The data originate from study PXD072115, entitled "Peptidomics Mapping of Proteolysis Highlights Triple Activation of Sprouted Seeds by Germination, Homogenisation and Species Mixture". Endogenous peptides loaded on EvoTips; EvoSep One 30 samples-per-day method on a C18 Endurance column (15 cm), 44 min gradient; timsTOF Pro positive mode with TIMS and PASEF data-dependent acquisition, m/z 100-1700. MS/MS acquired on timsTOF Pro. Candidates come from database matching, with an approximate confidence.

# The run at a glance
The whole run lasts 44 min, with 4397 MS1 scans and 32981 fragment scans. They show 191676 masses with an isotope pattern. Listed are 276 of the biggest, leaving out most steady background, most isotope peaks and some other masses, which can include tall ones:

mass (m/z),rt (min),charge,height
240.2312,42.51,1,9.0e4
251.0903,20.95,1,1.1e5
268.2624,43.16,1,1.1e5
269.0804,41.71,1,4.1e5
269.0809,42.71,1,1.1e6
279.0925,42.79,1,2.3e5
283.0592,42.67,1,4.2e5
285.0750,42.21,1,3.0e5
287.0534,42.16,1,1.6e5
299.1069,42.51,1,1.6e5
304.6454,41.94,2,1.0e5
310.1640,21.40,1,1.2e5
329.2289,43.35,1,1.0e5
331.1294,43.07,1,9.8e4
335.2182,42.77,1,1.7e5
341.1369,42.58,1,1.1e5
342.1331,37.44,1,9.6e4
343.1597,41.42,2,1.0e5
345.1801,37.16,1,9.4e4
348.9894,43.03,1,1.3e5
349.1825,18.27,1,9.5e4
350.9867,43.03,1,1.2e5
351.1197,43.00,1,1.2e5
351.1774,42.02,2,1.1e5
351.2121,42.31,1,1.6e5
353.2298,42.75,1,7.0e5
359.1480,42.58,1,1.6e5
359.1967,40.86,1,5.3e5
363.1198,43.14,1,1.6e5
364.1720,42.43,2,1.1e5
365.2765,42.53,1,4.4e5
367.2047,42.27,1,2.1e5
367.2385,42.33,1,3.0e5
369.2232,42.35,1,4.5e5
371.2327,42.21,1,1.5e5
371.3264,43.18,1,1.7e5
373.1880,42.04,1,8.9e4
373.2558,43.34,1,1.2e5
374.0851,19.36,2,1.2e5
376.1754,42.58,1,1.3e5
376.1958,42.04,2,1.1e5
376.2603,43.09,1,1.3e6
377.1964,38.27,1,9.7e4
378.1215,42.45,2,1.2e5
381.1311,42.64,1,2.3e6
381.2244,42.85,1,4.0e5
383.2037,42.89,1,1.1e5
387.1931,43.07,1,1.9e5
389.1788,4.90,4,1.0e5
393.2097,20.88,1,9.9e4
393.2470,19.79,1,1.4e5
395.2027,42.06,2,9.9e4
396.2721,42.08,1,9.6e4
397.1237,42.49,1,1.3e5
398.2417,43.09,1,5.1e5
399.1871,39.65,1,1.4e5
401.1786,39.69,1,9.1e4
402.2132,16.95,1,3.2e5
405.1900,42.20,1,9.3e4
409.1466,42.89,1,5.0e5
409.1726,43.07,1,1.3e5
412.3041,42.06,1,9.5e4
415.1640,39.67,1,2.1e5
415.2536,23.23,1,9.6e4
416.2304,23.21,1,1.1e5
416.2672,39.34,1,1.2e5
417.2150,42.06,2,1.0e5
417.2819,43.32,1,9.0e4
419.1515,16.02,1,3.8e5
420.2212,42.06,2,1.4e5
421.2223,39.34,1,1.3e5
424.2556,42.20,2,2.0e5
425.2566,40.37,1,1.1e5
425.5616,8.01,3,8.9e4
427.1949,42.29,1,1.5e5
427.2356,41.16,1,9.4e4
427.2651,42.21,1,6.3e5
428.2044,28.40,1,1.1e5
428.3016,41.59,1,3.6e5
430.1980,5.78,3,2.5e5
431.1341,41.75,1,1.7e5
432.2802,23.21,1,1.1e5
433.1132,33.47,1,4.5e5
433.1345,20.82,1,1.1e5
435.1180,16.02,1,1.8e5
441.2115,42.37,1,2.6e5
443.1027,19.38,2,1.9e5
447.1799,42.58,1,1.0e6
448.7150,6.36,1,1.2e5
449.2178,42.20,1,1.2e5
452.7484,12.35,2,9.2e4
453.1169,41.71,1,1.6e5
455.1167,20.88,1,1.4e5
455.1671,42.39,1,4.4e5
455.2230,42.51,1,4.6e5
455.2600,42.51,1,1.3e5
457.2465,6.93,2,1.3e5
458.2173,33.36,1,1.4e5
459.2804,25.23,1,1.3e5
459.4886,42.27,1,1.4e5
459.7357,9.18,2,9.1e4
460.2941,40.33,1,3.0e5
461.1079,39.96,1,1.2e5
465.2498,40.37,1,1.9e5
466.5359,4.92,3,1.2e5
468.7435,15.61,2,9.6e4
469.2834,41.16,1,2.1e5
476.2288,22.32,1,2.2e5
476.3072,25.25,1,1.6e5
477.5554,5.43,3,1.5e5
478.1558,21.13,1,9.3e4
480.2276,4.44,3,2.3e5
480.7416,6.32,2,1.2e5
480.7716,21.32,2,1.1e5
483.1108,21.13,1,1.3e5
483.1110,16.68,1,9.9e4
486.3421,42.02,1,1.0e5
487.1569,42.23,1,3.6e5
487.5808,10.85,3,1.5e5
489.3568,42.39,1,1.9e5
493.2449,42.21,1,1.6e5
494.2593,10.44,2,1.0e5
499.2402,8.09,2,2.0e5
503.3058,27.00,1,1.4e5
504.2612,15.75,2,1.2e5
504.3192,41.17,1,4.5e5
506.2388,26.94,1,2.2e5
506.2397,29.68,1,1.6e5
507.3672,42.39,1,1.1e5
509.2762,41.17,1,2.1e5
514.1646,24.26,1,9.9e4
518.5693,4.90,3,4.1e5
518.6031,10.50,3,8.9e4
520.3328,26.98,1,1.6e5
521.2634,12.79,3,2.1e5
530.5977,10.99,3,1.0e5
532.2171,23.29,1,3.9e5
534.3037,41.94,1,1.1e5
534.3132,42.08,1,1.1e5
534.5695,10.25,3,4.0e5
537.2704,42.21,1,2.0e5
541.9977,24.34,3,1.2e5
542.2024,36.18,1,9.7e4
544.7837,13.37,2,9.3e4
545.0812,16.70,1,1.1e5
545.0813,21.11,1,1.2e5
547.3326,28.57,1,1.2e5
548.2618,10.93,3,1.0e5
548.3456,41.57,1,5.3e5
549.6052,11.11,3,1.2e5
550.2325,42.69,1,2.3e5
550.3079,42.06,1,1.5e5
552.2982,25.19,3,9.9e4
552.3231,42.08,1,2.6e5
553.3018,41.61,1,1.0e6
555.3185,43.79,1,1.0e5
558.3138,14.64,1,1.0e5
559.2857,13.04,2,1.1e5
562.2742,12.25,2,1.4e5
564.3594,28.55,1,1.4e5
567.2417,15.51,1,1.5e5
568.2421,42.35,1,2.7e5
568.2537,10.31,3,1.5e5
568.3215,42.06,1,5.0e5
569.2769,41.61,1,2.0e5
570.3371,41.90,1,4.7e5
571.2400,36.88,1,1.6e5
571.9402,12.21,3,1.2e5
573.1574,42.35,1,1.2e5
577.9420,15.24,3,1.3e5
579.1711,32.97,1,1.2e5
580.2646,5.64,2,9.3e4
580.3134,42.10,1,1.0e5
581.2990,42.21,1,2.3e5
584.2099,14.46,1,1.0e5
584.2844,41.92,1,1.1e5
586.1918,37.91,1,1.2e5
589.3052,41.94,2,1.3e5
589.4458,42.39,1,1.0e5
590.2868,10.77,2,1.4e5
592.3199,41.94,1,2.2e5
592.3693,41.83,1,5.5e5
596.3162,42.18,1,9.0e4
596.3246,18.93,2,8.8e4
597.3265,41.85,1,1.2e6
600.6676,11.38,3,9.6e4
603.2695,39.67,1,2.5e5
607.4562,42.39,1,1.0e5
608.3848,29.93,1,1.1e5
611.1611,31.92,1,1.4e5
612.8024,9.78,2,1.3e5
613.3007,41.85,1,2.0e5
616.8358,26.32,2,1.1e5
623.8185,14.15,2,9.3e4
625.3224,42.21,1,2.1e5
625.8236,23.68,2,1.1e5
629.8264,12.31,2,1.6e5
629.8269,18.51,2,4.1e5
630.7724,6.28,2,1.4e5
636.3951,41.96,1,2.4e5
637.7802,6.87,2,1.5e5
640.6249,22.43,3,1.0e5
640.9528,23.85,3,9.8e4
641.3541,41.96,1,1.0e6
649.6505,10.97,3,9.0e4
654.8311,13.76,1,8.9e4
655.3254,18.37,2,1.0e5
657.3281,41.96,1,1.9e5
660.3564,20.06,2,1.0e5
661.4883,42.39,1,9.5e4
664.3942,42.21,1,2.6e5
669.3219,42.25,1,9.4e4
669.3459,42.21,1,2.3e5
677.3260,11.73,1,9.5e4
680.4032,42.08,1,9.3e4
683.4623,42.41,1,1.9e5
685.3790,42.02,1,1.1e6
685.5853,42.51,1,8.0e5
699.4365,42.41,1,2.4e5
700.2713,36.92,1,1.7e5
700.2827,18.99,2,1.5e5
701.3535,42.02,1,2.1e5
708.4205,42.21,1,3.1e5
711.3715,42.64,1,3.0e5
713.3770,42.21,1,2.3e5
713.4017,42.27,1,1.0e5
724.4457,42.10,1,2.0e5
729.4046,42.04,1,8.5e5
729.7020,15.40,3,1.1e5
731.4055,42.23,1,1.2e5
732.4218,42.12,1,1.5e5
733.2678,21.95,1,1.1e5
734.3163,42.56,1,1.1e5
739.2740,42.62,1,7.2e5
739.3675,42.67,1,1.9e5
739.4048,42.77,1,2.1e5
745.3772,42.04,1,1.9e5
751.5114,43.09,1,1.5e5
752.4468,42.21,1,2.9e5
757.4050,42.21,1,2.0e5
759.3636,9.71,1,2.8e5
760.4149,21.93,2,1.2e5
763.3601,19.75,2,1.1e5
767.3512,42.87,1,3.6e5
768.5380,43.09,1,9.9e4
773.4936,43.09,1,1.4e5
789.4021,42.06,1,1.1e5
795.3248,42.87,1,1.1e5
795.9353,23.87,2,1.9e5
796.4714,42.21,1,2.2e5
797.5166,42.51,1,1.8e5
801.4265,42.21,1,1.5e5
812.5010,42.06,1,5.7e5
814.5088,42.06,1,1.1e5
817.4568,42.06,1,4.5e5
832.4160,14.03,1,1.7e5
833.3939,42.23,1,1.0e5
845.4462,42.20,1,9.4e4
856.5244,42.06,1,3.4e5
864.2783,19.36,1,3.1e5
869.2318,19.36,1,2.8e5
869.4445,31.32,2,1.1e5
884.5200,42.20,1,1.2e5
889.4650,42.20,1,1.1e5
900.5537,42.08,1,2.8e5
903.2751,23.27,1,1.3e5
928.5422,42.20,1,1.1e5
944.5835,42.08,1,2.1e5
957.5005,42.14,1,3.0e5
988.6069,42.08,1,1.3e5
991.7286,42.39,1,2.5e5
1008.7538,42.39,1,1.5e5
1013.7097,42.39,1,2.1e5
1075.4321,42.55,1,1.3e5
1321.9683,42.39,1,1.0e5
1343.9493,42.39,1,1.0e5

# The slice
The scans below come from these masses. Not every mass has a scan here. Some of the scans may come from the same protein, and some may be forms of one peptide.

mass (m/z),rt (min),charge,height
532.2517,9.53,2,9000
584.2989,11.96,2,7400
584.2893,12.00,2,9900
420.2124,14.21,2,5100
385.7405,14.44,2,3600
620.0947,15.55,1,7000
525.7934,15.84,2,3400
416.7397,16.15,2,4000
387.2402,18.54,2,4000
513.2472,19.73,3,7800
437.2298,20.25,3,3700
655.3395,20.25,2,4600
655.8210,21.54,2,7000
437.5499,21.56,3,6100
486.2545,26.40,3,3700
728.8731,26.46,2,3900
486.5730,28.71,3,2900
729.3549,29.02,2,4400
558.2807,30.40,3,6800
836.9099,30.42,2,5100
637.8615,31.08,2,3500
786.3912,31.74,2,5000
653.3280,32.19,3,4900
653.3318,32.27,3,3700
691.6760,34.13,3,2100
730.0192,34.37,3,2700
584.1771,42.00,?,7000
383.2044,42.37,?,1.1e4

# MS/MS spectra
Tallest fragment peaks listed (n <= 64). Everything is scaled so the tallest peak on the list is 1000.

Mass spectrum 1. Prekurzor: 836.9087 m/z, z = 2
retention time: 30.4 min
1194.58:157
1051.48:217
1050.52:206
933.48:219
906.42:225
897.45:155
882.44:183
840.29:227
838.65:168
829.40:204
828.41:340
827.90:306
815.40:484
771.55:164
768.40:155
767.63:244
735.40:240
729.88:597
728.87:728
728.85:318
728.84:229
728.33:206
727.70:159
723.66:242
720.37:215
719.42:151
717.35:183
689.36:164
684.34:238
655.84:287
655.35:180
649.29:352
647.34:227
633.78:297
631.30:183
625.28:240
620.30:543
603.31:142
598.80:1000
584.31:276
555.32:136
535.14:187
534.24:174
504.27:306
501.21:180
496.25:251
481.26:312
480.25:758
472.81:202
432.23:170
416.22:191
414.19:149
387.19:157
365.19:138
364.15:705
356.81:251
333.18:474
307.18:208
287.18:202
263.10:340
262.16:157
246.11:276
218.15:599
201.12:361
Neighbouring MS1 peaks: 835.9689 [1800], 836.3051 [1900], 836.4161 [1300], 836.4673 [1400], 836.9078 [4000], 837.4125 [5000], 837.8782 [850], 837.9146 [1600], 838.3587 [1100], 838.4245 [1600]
Best candidate: TDFIGDTRSSIFDAK [strong]
Annotation:
- 201.12: y2-NH3
- 218.15: y2
- 333.18: y3
- 364.15: b3
- 387.19: internal IGDT
- 480.25: y4
- 598.80: y11^2
- 649.29: b6
- 655.35: y12^2
- 720.37: y13-NH3^2
- 728.33: b13^2
- 728.84: b13^2 M+1
- 728.87: y13^2
- 827.90: p-H2O^2
- 828.41: p-NH3^2
- 906.42: b8

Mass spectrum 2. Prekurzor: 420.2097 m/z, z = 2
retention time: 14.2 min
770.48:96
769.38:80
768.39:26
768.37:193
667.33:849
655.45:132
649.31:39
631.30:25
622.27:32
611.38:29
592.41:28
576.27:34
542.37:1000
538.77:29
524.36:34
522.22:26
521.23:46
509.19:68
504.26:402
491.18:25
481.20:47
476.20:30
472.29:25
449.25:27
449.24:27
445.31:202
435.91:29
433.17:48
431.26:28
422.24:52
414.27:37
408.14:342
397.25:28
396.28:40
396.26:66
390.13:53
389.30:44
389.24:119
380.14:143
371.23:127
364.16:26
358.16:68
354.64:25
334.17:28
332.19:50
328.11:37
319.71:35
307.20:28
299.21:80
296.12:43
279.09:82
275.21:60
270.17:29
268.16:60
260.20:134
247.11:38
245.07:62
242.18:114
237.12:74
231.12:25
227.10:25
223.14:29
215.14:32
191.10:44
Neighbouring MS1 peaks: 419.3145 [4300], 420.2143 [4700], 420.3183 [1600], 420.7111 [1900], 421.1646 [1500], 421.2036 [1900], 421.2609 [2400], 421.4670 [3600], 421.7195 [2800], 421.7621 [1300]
Best candidate: ATYDEIK [very strong]
Annotation:
- 242.18: y2-H2O
- 260.20: y2
- 334.17: y5^2
- 358.16: internal DEI
- 371.23: y3-H2O
- 380.14: internal TYD
- 389.24: y3
- 390.13: internal YDE-H2O
- 408.14: internal YDE
- 433.17: b4-H2O
- 504.26: y4
- 509.19: internal TYDE
- 521.23: internal YDEI
- 649.31: y5-H2O
- 667.33: y5
- 768.37: y6

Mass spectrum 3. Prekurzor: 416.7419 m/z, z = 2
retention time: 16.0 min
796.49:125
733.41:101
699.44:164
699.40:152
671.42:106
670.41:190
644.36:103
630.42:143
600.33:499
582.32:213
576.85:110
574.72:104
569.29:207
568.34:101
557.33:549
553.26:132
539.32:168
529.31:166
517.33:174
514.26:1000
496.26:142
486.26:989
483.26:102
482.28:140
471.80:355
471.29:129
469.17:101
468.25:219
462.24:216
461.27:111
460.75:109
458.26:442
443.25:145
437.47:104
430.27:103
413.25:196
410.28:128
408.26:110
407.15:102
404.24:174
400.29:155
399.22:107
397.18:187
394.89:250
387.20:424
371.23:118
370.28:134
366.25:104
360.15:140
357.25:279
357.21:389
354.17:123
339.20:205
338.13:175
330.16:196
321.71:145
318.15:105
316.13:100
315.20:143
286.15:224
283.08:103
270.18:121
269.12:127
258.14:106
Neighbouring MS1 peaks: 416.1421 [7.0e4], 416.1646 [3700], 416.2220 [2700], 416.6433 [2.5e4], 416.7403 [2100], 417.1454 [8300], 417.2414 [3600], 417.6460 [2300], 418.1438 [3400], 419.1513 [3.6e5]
Best candidate: VKSIEISG [moderate]
Annotation:
- 258.14: y3-H2O
- 315.20: b3
- 410.28: b4-H2O
- 539.32: b5-H2O
- 557.33: b5
- 670.41: b6
- 733.41: y7

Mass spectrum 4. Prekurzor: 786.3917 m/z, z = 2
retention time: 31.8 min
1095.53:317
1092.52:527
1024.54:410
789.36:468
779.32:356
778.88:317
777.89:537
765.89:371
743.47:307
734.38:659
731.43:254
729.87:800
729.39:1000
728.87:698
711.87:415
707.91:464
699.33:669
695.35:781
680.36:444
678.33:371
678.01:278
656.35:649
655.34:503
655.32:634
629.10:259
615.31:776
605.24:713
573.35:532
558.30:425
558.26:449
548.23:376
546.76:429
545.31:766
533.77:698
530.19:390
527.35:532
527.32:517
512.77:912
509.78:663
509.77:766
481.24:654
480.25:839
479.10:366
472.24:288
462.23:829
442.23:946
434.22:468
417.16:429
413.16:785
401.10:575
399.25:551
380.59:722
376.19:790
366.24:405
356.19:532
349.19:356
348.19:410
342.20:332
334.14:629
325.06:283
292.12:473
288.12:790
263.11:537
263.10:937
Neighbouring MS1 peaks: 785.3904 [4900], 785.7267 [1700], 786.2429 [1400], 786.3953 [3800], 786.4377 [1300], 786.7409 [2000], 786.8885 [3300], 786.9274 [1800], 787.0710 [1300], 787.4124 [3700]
Best candidate: DFIGDTRSSIFDAK [very weak]
Annotation:
- 263.10: b2
- 334.14: internal FDA
- 348.19: a3
- 376.19: b3
- 462.23: y4-H2O
- 480.25: y4
- 512.77: y9^2
- 546.76: b10^2
- 548.23: b5
- 655.34: y12^2
- 680.36: y6
- 728.87: y13^2
- 777.89: p-NH3^2
- 1024.54: y9
- 1092.52: b10

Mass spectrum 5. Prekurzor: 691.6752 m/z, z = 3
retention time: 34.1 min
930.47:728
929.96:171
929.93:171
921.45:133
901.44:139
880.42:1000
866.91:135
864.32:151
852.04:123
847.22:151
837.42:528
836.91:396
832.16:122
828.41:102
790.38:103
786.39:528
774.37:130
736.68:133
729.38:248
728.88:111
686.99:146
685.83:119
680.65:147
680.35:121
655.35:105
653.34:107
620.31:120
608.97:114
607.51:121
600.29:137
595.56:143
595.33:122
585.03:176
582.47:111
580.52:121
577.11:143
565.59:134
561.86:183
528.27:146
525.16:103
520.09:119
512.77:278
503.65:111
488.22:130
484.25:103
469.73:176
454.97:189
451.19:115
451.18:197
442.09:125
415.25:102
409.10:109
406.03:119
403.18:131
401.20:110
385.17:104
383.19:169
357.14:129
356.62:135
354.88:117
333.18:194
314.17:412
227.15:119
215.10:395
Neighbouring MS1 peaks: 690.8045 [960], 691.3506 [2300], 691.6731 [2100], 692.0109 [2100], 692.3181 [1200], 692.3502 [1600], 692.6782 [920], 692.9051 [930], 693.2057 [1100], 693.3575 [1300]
Compared with scan 1, the neutral mass is about 400.20 Da heavier. Shared peaks include that scan's y3, y12^2 and y13^2.
Best candidate: DVVSTDFIGDTRSSIFDAK [very strong]
Annotation:
- 215.10: b2
- 314.17: b3
- 333.18: y3
- 383.19: b4-H2O
- 401.20: b4
- 403.18: internal VSTD
- 451.18: internal STDF
- 484.25: b5-H2O
- 512.77: y9^2
- 620.31: y17^3
- 655.35: y12^2
- 680.35: y6
- 728.88: y13^2
- 786.39: y14^2
- 828.41: y15-NH3^2
- 836.91: y15^2
- 837.42: y15^2 M+1
- 880.42: y16^2
- 921.45: y17-NH3^2
- 929.96: y17^2

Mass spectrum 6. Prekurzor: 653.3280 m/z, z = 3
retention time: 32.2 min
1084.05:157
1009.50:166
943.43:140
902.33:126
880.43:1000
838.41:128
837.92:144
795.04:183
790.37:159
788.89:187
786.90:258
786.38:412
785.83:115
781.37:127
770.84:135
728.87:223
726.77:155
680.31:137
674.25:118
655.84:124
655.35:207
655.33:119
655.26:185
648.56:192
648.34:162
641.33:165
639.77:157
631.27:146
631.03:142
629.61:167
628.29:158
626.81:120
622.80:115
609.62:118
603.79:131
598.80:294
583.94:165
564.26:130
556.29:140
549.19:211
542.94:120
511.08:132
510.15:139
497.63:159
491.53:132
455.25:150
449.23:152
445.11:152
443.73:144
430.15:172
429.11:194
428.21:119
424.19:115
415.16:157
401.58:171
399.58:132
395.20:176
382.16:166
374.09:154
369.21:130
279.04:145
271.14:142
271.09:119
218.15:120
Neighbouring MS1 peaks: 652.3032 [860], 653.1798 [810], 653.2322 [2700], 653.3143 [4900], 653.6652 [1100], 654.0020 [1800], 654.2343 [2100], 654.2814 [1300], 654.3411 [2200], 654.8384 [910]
Relative to scan 5, this peptide measures about 115.04 Da lighter. Recurring here: scan 5's y13^2, y14^2 and y16^2.
Best candidate: VVSTDFIGDTRSSIFDAK [strong]
Annotation:
- 218.15: y2
- 369.21: b4-H2O
- 598.80: y11^2
- 655.33: y12^2
- 728.87: y13^2
- 786.38: y14^2
- 880.43: y16^2

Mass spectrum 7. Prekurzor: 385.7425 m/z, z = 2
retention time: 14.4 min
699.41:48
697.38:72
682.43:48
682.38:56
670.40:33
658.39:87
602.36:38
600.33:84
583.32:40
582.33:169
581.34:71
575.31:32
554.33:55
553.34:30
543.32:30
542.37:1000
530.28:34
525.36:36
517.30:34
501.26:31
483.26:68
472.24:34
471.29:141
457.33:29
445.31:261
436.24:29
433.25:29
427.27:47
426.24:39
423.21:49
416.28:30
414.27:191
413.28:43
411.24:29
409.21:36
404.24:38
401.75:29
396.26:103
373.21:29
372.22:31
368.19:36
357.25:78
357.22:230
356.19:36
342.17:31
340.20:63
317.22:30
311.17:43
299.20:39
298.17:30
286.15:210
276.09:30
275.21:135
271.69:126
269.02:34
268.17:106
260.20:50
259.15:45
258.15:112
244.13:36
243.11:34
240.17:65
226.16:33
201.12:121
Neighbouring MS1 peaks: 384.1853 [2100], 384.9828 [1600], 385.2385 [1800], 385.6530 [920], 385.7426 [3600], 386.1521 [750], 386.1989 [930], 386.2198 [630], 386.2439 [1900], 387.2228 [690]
Best candidate: DLPGLKK [weak] or DIPGLKK [weak]
Leucine and isoleucine cannot be told apart here.
Annotation for the first candidate:
- 201.12: a2
- 268.17: internal LPG
- 271.69: y5^2
- 275.21: y2
- 396.26: internal PGLK
- 445.31: y4
- 542.37: y5

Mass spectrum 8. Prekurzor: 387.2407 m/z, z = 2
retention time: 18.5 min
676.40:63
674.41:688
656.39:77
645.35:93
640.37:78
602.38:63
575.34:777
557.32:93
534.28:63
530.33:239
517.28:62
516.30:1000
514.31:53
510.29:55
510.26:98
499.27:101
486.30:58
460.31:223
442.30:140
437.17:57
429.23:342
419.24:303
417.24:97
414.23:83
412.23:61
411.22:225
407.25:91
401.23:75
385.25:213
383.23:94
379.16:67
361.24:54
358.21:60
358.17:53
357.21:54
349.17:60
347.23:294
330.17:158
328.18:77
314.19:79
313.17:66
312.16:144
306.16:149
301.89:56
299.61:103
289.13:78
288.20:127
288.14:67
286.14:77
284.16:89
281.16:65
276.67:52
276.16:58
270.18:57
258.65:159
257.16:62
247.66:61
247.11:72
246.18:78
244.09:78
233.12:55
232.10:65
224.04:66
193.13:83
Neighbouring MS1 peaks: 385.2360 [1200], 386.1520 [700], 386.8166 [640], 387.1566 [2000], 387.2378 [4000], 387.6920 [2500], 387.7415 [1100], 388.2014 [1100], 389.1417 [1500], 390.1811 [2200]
Best candidate: VVDLTVK [very strong]
Annotation:
- 246.18: y2
- 312.16: internal DLT-H2O
- 330.17: internal DLT
- 347.23: y3
- 429.23: internal VDLT
- 442.30: y4-H2O
- 460.31: y4
- 510.29: b5-H2O
- 557.32: y5-H2O
- 575.34: y5
- 656.39: y6-H2O
- 674.41: y6

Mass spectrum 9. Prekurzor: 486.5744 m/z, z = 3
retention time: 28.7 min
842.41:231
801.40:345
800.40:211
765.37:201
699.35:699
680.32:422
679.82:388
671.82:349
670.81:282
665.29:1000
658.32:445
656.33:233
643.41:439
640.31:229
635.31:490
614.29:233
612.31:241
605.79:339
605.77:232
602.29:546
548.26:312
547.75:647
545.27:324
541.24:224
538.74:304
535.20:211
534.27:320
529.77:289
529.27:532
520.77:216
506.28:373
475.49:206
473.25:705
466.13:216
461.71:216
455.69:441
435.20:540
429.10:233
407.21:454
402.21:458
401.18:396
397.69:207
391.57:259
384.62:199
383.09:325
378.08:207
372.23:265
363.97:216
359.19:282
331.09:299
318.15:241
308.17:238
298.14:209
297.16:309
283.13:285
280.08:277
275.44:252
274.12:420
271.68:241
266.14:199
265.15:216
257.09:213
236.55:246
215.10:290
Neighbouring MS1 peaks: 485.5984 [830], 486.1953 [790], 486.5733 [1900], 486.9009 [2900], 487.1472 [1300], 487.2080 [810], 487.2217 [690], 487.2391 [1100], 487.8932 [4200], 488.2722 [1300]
Best candidate: VDWKETPEAHVF [very strong]
Annotation:
- 215.10: b2
- 265.15: y2
- 298.14: internal PEA
- 401.18: b3
- 402.21: y3
- 435.20: internal PEAH
- 473.25: y4
- 529.27: b4
- 534.27: internal PEAHV
- 545.27: internal WKET
- 602.29: y5
- 640.31: b5-H2O
- 658.32: b5
- 670.81: y11-H2O^2
- 679.82: y11^2
- 680.32: y11^2 M+1
- 699.35: y6
- 800.40: y7

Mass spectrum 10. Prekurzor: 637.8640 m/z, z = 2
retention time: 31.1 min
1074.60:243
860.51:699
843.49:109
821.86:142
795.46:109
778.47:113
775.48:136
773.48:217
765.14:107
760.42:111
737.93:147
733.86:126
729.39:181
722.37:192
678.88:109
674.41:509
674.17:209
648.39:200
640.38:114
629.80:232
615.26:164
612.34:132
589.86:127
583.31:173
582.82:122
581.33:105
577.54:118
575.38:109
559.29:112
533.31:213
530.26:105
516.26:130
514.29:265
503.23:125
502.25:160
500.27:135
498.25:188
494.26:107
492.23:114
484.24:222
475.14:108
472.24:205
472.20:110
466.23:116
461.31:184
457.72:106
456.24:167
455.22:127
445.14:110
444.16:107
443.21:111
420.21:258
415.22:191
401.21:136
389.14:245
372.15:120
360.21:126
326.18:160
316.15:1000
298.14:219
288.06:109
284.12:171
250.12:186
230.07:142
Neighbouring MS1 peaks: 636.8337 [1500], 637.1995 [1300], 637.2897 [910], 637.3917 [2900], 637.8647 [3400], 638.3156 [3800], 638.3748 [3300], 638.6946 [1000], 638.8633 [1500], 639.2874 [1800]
Best candidate: TVDVSVVDLTVK [strong]
Annotation:
- 298.14: b3-H2O
- 316.15: b3
- 415.22: b4
- 484.24: b5-H2O
- 502.25: b5
- 583.31: b6-H2O
- 674.41: y6
- 773.48: y7
- 860.51: y8
- 1074.60: y10

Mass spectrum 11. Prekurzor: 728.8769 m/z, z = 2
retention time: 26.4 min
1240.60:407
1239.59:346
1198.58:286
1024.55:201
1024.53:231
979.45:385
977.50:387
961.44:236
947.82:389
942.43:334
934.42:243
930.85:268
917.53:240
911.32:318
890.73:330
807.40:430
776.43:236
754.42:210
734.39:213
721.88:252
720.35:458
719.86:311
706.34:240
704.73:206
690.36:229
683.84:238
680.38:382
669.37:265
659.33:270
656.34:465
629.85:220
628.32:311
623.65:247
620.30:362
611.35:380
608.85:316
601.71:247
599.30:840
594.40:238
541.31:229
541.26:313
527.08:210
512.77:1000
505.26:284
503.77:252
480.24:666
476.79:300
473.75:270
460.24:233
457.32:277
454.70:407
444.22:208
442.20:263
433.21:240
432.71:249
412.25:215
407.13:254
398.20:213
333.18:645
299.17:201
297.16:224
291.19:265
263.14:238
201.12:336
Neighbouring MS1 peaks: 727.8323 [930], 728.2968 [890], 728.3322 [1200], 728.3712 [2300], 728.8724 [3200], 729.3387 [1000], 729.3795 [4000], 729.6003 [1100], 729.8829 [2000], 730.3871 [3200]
Relative to scan 1, the neutral mass is about 216.06 Da lighter. The peaks in common include that scan's y3 and y4. Shifted by that mass, divided by the ion's charge: that scan's b8 to 690.36 (b6 here), b13^2 to 620.30 (b11^2 here).
Best candidate: FIGDTRSSIFDAK [very strong]
Annotation:
- 201.12: y2-NH3
- 333.18: y3
- 432.71: b8^2
- 433.21: b4
- 480.24: y4
- 503.77: y9-H2O^2
- 512.77: y9^2
- 620.30: b11^2
- 690.36: b6
- 719.86: p-H2O^2
- 720.35: p-NH3^2
- 977.50: b9
- 1024.55: y9
- 1239.59: b11
- 1240.60: b11 M+1

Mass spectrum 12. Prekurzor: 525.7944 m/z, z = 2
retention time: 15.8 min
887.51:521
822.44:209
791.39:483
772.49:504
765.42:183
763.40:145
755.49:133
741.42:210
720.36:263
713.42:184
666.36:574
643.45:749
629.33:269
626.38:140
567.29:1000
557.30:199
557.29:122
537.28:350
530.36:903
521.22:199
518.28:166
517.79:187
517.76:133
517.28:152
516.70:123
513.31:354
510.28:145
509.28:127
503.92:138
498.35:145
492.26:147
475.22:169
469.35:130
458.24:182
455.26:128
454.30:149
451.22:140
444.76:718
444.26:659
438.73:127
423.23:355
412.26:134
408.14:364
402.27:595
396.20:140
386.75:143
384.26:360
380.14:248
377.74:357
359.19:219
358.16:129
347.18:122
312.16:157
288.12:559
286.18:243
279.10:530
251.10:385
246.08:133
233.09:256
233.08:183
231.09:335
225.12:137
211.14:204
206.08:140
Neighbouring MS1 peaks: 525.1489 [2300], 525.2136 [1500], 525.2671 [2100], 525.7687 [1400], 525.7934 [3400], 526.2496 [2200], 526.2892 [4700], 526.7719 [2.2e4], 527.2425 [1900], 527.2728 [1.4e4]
Best candidate: YDEIKAAIK [very strong]
Annotation:
- 251.10: a2
- 279.10: b2
- 358.16: internal DEI
- 377.74: y7-H2O^2
- 380.14: a3
- 384.26: y4-H2O
- 386.75: y7^2
- 396.20: b7^2
- 402.27: y4
- 408.14: b3
- 444.26: y8^2
- 444.76: y8^2 M+1
- 521.22: b4
- 530.36: y5
- 643.45: y6
- 772.49: y7
- 791.39: b7
- 887.51: y8

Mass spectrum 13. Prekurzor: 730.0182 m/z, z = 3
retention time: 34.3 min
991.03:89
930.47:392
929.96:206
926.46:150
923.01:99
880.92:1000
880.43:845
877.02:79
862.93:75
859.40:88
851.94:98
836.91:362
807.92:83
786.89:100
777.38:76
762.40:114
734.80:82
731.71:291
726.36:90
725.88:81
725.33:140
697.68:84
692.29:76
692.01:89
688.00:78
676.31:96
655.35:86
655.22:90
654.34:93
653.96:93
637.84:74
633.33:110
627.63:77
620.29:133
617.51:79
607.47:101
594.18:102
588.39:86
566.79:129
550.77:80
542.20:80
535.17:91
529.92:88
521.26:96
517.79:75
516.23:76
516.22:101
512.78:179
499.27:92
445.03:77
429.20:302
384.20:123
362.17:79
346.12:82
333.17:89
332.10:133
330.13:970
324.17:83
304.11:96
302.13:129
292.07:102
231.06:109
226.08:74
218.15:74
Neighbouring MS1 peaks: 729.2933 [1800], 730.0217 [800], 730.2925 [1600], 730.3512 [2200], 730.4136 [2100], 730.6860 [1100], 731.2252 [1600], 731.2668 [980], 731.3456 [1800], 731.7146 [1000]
Relative to scan 5, the neutral mass is about 115.03 Da heavier. The peaks in common include scan 5's y3, y9^2, y12^2, y15^2, y16^2 and y17^2. Shifted by that mass: that scan's b2 to 330.13 (b3 here), b3 to 429.20 (b4 here), b4 to 516.23 (b5 here).
Best candidate: DDVVSTDFIGDTRSSIFDAK [strong]
Annotation:
- 218.15: y2
- 231.06: b2
- 302.13: a3
- 304.11: internal STD
- 330.13: b3
- 333.17: y3
- 384.20: y7^2
- 429.20: b4
- 512.78: y9^2
- 516.23: b5
- 655.35: y12^2
- 777.38: y14-H2O^2
- 836.91: y15^2
- 880.43: y16^2
- 880.92: y16^2 M+1
- 929.96: y17^2
- 930.47: y17^2 M+1

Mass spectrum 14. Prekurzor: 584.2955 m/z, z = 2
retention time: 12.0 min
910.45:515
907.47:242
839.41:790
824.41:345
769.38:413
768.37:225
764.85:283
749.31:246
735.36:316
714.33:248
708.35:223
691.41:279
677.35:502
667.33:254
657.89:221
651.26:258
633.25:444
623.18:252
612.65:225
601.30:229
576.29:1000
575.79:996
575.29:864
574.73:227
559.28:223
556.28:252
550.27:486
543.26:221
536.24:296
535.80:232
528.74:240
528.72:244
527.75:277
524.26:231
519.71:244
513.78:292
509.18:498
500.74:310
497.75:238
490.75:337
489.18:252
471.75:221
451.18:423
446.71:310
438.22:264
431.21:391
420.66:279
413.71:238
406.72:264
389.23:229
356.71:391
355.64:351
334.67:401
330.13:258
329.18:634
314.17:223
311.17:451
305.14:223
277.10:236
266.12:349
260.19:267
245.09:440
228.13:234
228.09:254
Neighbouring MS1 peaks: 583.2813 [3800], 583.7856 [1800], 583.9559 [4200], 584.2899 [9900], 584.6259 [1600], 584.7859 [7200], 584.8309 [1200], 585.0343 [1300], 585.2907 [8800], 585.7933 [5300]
Relative to scan 2, this peptide measures about 328.17 Da heavier. Shared peaks include that scan's y2, y3, y5 and y6.
Best candidate: EKAATYDEIK [very strong]
Annotation:
- 260.19: y2
- 311.17: b3-H2O
- 329.18: b3
- 389.23: y3
- 509.18: internal TYDE
- 575.29: p-H2O^2
- 575.79: p-NH3^2
- 576.29: p-NH3^2 M+1
- 667.33: y5
- 768.37: y6
- 839.41: y7
- 910.45: y8

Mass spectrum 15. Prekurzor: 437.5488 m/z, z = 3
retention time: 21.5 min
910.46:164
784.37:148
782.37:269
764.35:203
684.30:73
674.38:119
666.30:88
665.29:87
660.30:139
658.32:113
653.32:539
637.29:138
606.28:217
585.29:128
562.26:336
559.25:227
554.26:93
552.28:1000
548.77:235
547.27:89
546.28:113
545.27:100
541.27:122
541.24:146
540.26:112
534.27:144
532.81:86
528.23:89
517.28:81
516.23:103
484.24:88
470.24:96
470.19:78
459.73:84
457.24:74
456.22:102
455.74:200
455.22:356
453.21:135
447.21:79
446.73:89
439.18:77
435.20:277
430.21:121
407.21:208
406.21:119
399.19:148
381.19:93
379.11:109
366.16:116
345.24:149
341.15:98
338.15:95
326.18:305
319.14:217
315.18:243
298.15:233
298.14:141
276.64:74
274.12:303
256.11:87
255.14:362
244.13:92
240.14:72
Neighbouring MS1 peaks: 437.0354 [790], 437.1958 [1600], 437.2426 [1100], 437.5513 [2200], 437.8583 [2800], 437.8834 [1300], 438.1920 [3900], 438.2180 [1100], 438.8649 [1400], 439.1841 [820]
Relative to scan 9, the neutral mass is about 147.08 Da lighter. Shared peaks include scan 9's b5. Moved by the same mass, divided by the ion's charge: scan 9's y4 to 326.18 (y3 here), y5 to 455.22 (y4 here), y6 to 552.28 (y5 here), y7 to 653.32 (y6 here), y11^2 to 606.28 (y10^2 here).
Best candidate: VDWKETPEAHV [very strong]
Annotation:
- 255.14: y2
- 276.64: y5^2
- 298.14: internal PEA
- 315.18: internal WK
- 326.18: y3
- 338.15: internal EAH
- 430.21: internal DWK
- 435.20: internal PEAH
- 446.73: y8-H2O^2
- 447.21: y8-NH3^2
- 455.22: y4
- 455.74: y8^2
- 534.27: y5-H2O
- 540.26: y9-NH3^2
- 545.27: internal WKET
- 548.77: y9^2
- 552.28: y5
- 559.25: internal DWKE
- 606.28: y10^2
- 653.32: y6
- 658.32: b5
- 764.35: y7-H2O
- 782.37: y7
- 910.46: y8

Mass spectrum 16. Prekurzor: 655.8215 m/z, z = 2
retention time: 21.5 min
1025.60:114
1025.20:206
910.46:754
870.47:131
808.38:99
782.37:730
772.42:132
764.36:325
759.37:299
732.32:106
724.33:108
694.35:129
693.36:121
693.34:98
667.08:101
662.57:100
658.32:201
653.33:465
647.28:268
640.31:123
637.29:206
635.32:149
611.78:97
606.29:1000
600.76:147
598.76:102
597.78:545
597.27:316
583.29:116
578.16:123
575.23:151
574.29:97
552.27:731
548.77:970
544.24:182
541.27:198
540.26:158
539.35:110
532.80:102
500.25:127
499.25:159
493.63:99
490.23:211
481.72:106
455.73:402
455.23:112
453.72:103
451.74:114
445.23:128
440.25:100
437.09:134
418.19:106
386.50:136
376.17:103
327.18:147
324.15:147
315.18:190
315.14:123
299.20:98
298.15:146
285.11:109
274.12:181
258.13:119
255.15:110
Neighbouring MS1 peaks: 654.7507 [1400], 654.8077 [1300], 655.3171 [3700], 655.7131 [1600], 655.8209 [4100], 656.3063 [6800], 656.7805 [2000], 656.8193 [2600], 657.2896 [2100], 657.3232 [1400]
Same neutral mass as scan 15, at another charge and at about the same time. The peaks in common include that scan's y4, y5, y6, y7, y8, y8^2, y9^2 and y10^2.
Best candidate: VDWKETPEAHV [very strong]
Annotation:
- 255.15: y2
- 315.18: internal WK
- 455.23: y4
- 455.73: y8^2
- 540.26: y9-NH3^2
- 548.77: y9^2
- 552.27: y5
- 597.27: b10^2
- 597.78: y10-NH3^2
- 606.29: y10^2
- 635.32: y6-H2O
- 640.31: b5-H2O
- 653.33: y6
- 658.32: b5
- 759.37: b6
- 764.36: y7-H2O
- 782.37: y7
- 910.46: y8

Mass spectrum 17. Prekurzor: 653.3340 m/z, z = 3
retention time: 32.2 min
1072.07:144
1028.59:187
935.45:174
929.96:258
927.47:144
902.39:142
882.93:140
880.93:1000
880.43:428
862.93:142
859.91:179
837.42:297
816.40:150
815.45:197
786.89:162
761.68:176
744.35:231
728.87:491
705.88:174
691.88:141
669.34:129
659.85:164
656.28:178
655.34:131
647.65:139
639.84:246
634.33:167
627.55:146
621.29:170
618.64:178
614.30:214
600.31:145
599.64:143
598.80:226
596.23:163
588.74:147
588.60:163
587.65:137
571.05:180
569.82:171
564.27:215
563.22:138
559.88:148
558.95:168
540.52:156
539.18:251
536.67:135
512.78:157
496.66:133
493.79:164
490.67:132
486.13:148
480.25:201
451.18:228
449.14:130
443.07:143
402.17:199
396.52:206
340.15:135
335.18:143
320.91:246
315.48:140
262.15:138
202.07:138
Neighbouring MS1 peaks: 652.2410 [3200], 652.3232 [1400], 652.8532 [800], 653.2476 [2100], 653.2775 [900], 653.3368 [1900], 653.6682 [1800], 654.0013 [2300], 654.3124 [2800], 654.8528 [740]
Same precursor as scan 6 and at about the same time. Shared peaks include scan 6's y11^2, y12^2, y13^2 and y16^2.
Best candidate: VVSTDFIGDTRSSIFDAK [strong]
Annotation:
- 480.25: y4
- 512.78: y9^2
- 598.80: y11^2
- 647.65: p-NH3^3
- 655.34: y12^2
- 728.87: y13^2
- 880.43: y16^2
- 929.96: y17^2

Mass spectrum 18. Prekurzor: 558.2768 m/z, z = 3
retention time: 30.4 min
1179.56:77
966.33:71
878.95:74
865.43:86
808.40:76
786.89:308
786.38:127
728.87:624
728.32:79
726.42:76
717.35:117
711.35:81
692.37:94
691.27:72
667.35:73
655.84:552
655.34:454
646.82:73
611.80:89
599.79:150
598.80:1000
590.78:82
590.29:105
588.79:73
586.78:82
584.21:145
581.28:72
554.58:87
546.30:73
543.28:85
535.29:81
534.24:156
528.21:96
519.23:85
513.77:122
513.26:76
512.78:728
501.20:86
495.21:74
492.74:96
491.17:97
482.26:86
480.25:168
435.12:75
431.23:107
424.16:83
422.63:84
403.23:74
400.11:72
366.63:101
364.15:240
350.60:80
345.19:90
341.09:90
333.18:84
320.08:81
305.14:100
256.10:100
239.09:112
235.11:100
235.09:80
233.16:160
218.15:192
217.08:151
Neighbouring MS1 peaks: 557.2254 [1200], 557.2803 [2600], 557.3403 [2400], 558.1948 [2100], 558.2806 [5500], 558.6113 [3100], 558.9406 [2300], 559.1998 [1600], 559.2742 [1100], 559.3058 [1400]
Same neutral mass as scan 1, in a different charge state and at about the same time. The peaks in common include that scan's b3, y2, y3, y4, y11^2, y12^2 and y13^2.
Best candidate: TDFIGDTRSSIFDAK [very strong]
Annotation:
- 217.08: b2
- 218.15: y2
- 333.18: y3
- 345.19: internal TRS
- 364.15: b3
- 480.25: y4
- 512.78: y9^2
- 588.79: b11-NH3^2
- 590.29: y11-NH3^2
- 598.80: y11^2
- 646.82: y12-NH3^2
- 655.34: y12^2
- 655.84: y12^2 M+1
- 728.87: y13^2
- 786.38: y14^2
- 1179.56: y11-NH3

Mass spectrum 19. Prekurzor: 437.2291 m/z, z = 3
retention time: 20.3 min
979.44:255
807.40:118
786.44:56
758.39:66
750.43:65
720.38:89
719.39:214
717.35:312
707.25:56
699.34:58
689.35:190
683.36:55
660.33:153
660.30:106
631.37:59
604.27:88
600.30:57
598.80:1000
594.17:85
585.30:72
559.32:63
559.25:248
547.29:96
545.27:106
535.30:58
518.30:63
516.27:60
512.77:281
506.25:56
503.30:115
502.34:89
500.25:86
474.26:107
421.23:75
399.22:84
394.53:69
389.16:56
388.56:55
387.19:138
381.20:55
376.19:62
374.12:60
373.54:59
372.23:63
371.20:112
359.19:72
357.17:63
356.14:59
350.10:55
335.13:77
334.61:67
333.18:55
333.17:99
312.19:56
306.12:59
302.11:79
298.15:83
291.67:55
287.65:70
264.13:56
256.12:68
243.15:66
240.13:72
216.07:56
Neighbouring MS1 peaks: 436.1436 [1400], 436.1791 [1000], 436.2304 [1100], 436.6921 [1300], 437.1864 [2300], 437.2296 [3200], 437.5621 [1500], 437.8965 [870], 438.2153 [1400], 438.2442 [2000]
Compared with scan 18, the neutral mass is about 363.14 Da lighter. The peaks in common include that scan's y3, y9^2 and y11^2.
Best candidate: IGDTRSSIFDAK [strong]
Annotation:
- 333.17: y3
- 359.19: a4
- 387.19: b4
- 512.77: y9^2
- 598.80: y11^2
- 689.35: a7
- 699.34: b7-H2O
- 717.35: b7

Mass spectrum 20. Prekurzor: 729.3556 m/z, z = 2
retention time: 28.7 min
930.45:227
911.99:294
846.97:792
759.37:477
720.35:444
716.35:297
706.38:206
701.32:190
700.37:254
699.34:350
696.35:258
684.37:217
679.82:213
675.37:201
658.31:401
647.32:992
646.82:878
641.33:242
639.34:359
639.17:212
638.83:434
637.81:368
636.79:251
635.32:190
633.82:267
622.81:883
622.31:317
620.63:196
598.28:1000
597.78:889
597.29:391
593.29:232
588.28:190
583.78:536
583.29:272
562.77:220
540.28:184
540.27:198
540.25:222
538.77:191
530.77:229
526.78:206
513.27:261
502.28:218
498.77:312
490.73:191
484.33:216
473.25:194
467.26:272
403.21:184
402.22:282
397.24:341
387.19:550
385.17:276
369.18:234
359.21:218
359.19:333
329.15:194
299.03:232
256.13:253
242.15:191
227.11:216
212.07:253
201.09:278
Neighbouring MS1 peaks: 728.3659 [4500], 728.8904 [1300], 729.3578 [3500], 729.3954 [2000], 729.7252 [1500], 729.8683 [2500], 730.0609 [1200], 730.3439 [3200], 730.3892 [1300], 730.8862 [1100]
The same neutral mass as scan 9, in a different charge state and at about the same time. Recurring here: that scan's b5, y3, y4, y6 and y11^2.
Best candidate: VDWKETPEAHVF [very strong]
Annotation:
- 359.19: internal KET
- 402.22: y3
- 473.25: y4
- 588.28: b10-H2O^2
- 597.29: b10^2
- 622.31: y10^2
- 637.81: b11-H2O^2
- 646.82: b11^2
- 647.32: b11^2 M+1
- 658.31: b5
- 679.82: y11^2
- 699.34: y6
- 720.35: p-H2O^2
- 759.37: b6

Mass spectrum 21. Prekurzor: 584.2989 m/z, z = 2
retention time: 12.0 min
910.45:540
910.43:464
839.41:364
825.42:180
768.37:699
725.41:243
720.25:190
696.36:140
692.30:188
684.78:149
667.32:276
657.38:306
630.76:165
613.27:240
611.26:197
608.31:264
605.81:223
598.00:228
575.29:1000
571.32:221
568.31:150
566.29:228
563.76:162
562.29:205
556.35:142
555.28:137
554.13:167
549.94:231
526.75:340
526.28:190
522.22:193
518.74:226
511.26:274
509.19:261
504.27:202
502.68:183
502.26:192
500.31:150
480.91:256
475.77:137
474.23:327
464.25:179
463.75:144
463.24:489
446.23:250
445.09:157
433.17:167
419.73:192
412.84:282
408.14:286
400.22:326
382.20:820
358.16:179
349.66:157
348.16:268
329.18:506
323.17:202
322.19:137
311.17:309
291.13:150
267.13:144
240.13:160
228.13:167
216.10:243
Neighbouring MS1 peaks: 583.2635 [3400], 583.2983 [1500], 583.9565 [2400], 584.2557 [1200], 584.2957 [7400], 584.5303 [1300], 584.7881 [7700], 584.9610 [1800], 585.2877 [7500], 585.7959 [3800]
Same precursor as scan 14 and at about the same time. The peaks in common include scan 14's b3, y5, y6, y7 and y8.
Best candidate: EKAATYDEIK [very strong]
Annotation:
- 240.13: b2-H2O
- 311.17: b3-H2O
- 329.18: b3
- 382.20: b4-H2O
- 400.22: b4
- 408.14: internal YDE
- 504.27: y4
- 509.19: internal TYDE
- 511.26: y9-NH3^2
- 575.29: p-H2O^2
- 667.32: y5
- 768.37: y6
- 839.41: y7
- 910.45: y8

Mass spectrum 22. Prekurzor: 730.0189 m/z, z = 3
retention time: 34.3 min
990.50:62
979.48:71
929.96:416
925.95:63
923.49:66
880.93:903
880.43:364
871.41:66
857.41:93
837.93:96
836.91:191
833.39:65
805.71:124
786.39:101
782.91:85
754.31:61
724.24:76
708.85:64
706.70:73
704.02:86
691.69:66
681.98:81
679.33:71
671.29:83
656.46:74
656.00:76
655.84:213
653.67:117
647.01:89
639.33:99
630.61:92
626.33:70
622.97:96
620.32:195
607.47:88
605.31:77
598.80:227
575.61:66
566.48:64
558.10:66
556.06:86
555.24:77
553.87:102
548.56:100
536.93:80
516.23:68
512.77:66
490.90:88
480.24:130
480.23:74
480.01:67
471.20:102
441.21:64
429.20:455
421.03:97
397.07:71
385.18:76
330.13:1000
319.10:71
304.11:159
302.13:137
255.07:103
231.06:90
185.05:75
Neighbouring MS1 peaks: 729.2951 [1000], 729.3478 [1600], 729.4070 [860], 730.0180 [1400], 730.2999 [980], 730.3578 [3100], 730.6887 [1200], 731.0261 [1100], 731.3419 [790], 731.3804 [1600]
The same precursor as scan 13 and at about the same time. Recurring here: that scan's b2, b3, b4, b5, y9^2, y15^2, y16^2 and y17^2.
Best candidate: DDVVSTDFIGDTRSSIFDAK [strong]
Annotation:
- 231.06: b2
- 302.13: a3
- 304.11: internal STD
- 330.13: b3
- 429.20: b4
- 480.24: y4
- 512.77: y9^2
- 516.23: b5
- 598.80: y11^2
- 786.39: y14^2
- 836.91: y15^2
- 871.41: y16-H2O^2
- 880.43: y16^2
- 923.49: y8
- 929.96: y17^2
- 979.48: y18^2

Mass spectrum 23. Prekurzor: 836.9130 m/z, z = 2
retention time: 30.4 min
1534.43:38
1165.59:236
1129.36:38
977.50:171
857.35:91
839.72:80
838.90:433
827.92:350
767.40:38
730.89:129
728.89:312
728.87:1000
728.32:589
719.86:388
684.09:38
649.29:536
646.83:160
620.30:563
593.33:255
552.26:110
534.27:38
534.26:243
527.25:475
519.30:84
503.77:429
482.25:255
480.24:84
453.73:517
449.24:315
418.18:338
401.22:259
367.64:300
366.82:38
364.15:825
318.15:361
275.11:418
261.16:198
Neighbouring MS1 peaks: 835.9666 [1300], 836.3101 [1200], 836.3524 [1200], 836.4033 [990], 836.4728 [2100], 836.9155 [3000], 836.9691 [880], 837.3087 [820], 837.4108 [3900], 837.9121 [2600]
Same neutral mass as scan 18, in a different charge state and at about the same time. The peaks in common include scan 18's b3, y4 and y13^2.
Best candidate: TDFIGDTRSSIFDAK [very strong]
Annotation:
- 364.15: b3
- 453.73: y8-NH3^2
- 480.24: y4
- 503.77: y9-H2O^2
- 534.26: b5
- 593.33: y5
- 646.83: y12-NH3^2
- 649.29: b6
- 719.86: y13-H2O^2
- 728.87: y13^2
- 767.40: y7
- 827.92: p-H2O^2

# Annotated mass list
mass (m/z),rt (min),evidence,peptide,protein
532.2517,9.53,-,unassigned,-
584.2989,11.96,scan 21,EKAATYDEIK,GAPDH
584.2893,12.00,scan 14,EKAATYDEIK,GAPDH
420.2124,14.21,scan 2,ATYDEIK,GAPDH
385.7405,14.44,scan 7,DLPGLKK (only a guess),"HSP18.1, if the peptide is right"
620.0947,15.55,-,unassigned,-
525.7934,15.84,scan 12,YDEIKAAIK,GAPDH
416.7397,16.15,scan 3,VKSIEISG (uncertain),"HSP18.1, if the peptide is right"
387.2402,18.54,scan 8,VVDLTVK,GAPDH
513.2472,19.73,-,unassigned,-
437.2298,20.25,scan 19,IGDTRSSIFDAK,GAPDH
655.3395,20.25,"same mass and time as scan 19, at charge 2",IGDTRSSIFDAK,GAPDH
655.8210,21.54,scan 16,VDWKETPEAHV,HSP18.1
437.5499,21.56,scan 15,VDWKETPEAHV,HSP18.1
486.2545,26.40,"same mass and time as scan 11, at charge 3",FIGDTRSSIFDAK,GAPDH
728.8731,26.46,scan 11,FIGDTRSSIFDAK,GAPDH
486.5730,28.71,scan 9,VDWKETPEAHVF,HSP18.1
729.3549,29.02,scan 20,VDWKETPEAHVF,HSP18.1
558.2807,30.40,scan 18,TDFIGDTRSSIFDAK,GAPDH
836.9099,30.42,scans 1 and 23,TDFIGDTRSSIFDAK,GAPDH
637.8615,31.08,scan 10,TVDVSVVDLTVK,GAPDH
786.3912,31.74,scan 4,DFIGDTRSSIFDAK (only a guess),"GAPDH, if the peptide is right"
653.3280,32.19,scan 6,VVSTDFIGDTRSSIFDAK,GAPDH
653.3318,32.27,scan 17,VVSTDFIGDTRSSIFDAK,GAPDH
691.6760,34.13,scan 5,DVVSTDFIGDTRSSIFDAK,GAPDH
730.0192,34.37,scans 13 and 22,DDVVSTDFIGDTRSSIFDAK,GAPDH
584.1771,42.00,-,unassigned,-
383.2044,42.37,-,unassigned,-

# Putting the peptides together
- Scans 1, 2, 5, 6, 8, 10, 11, 12, 13, 14, 17, 18, 19, 21, 22 and 23: 11 peptides of Glyceraldehyde-3-phosphate dehydrogenase (GAPDH, A0A3Q7K878). These scans cover residues 239-250, 252-265 and 281-300 of its 337 residues. Scan 4 may belong here too.
- Scans 9, 15, 16 and 20: 2 peptides of 18.1 kDa class I heat shock protein (HSP18.1, P19243, Pisum sativum). These scans cover residues 53-64 of its 158 residues. Scans 3 and 7 may belong here too.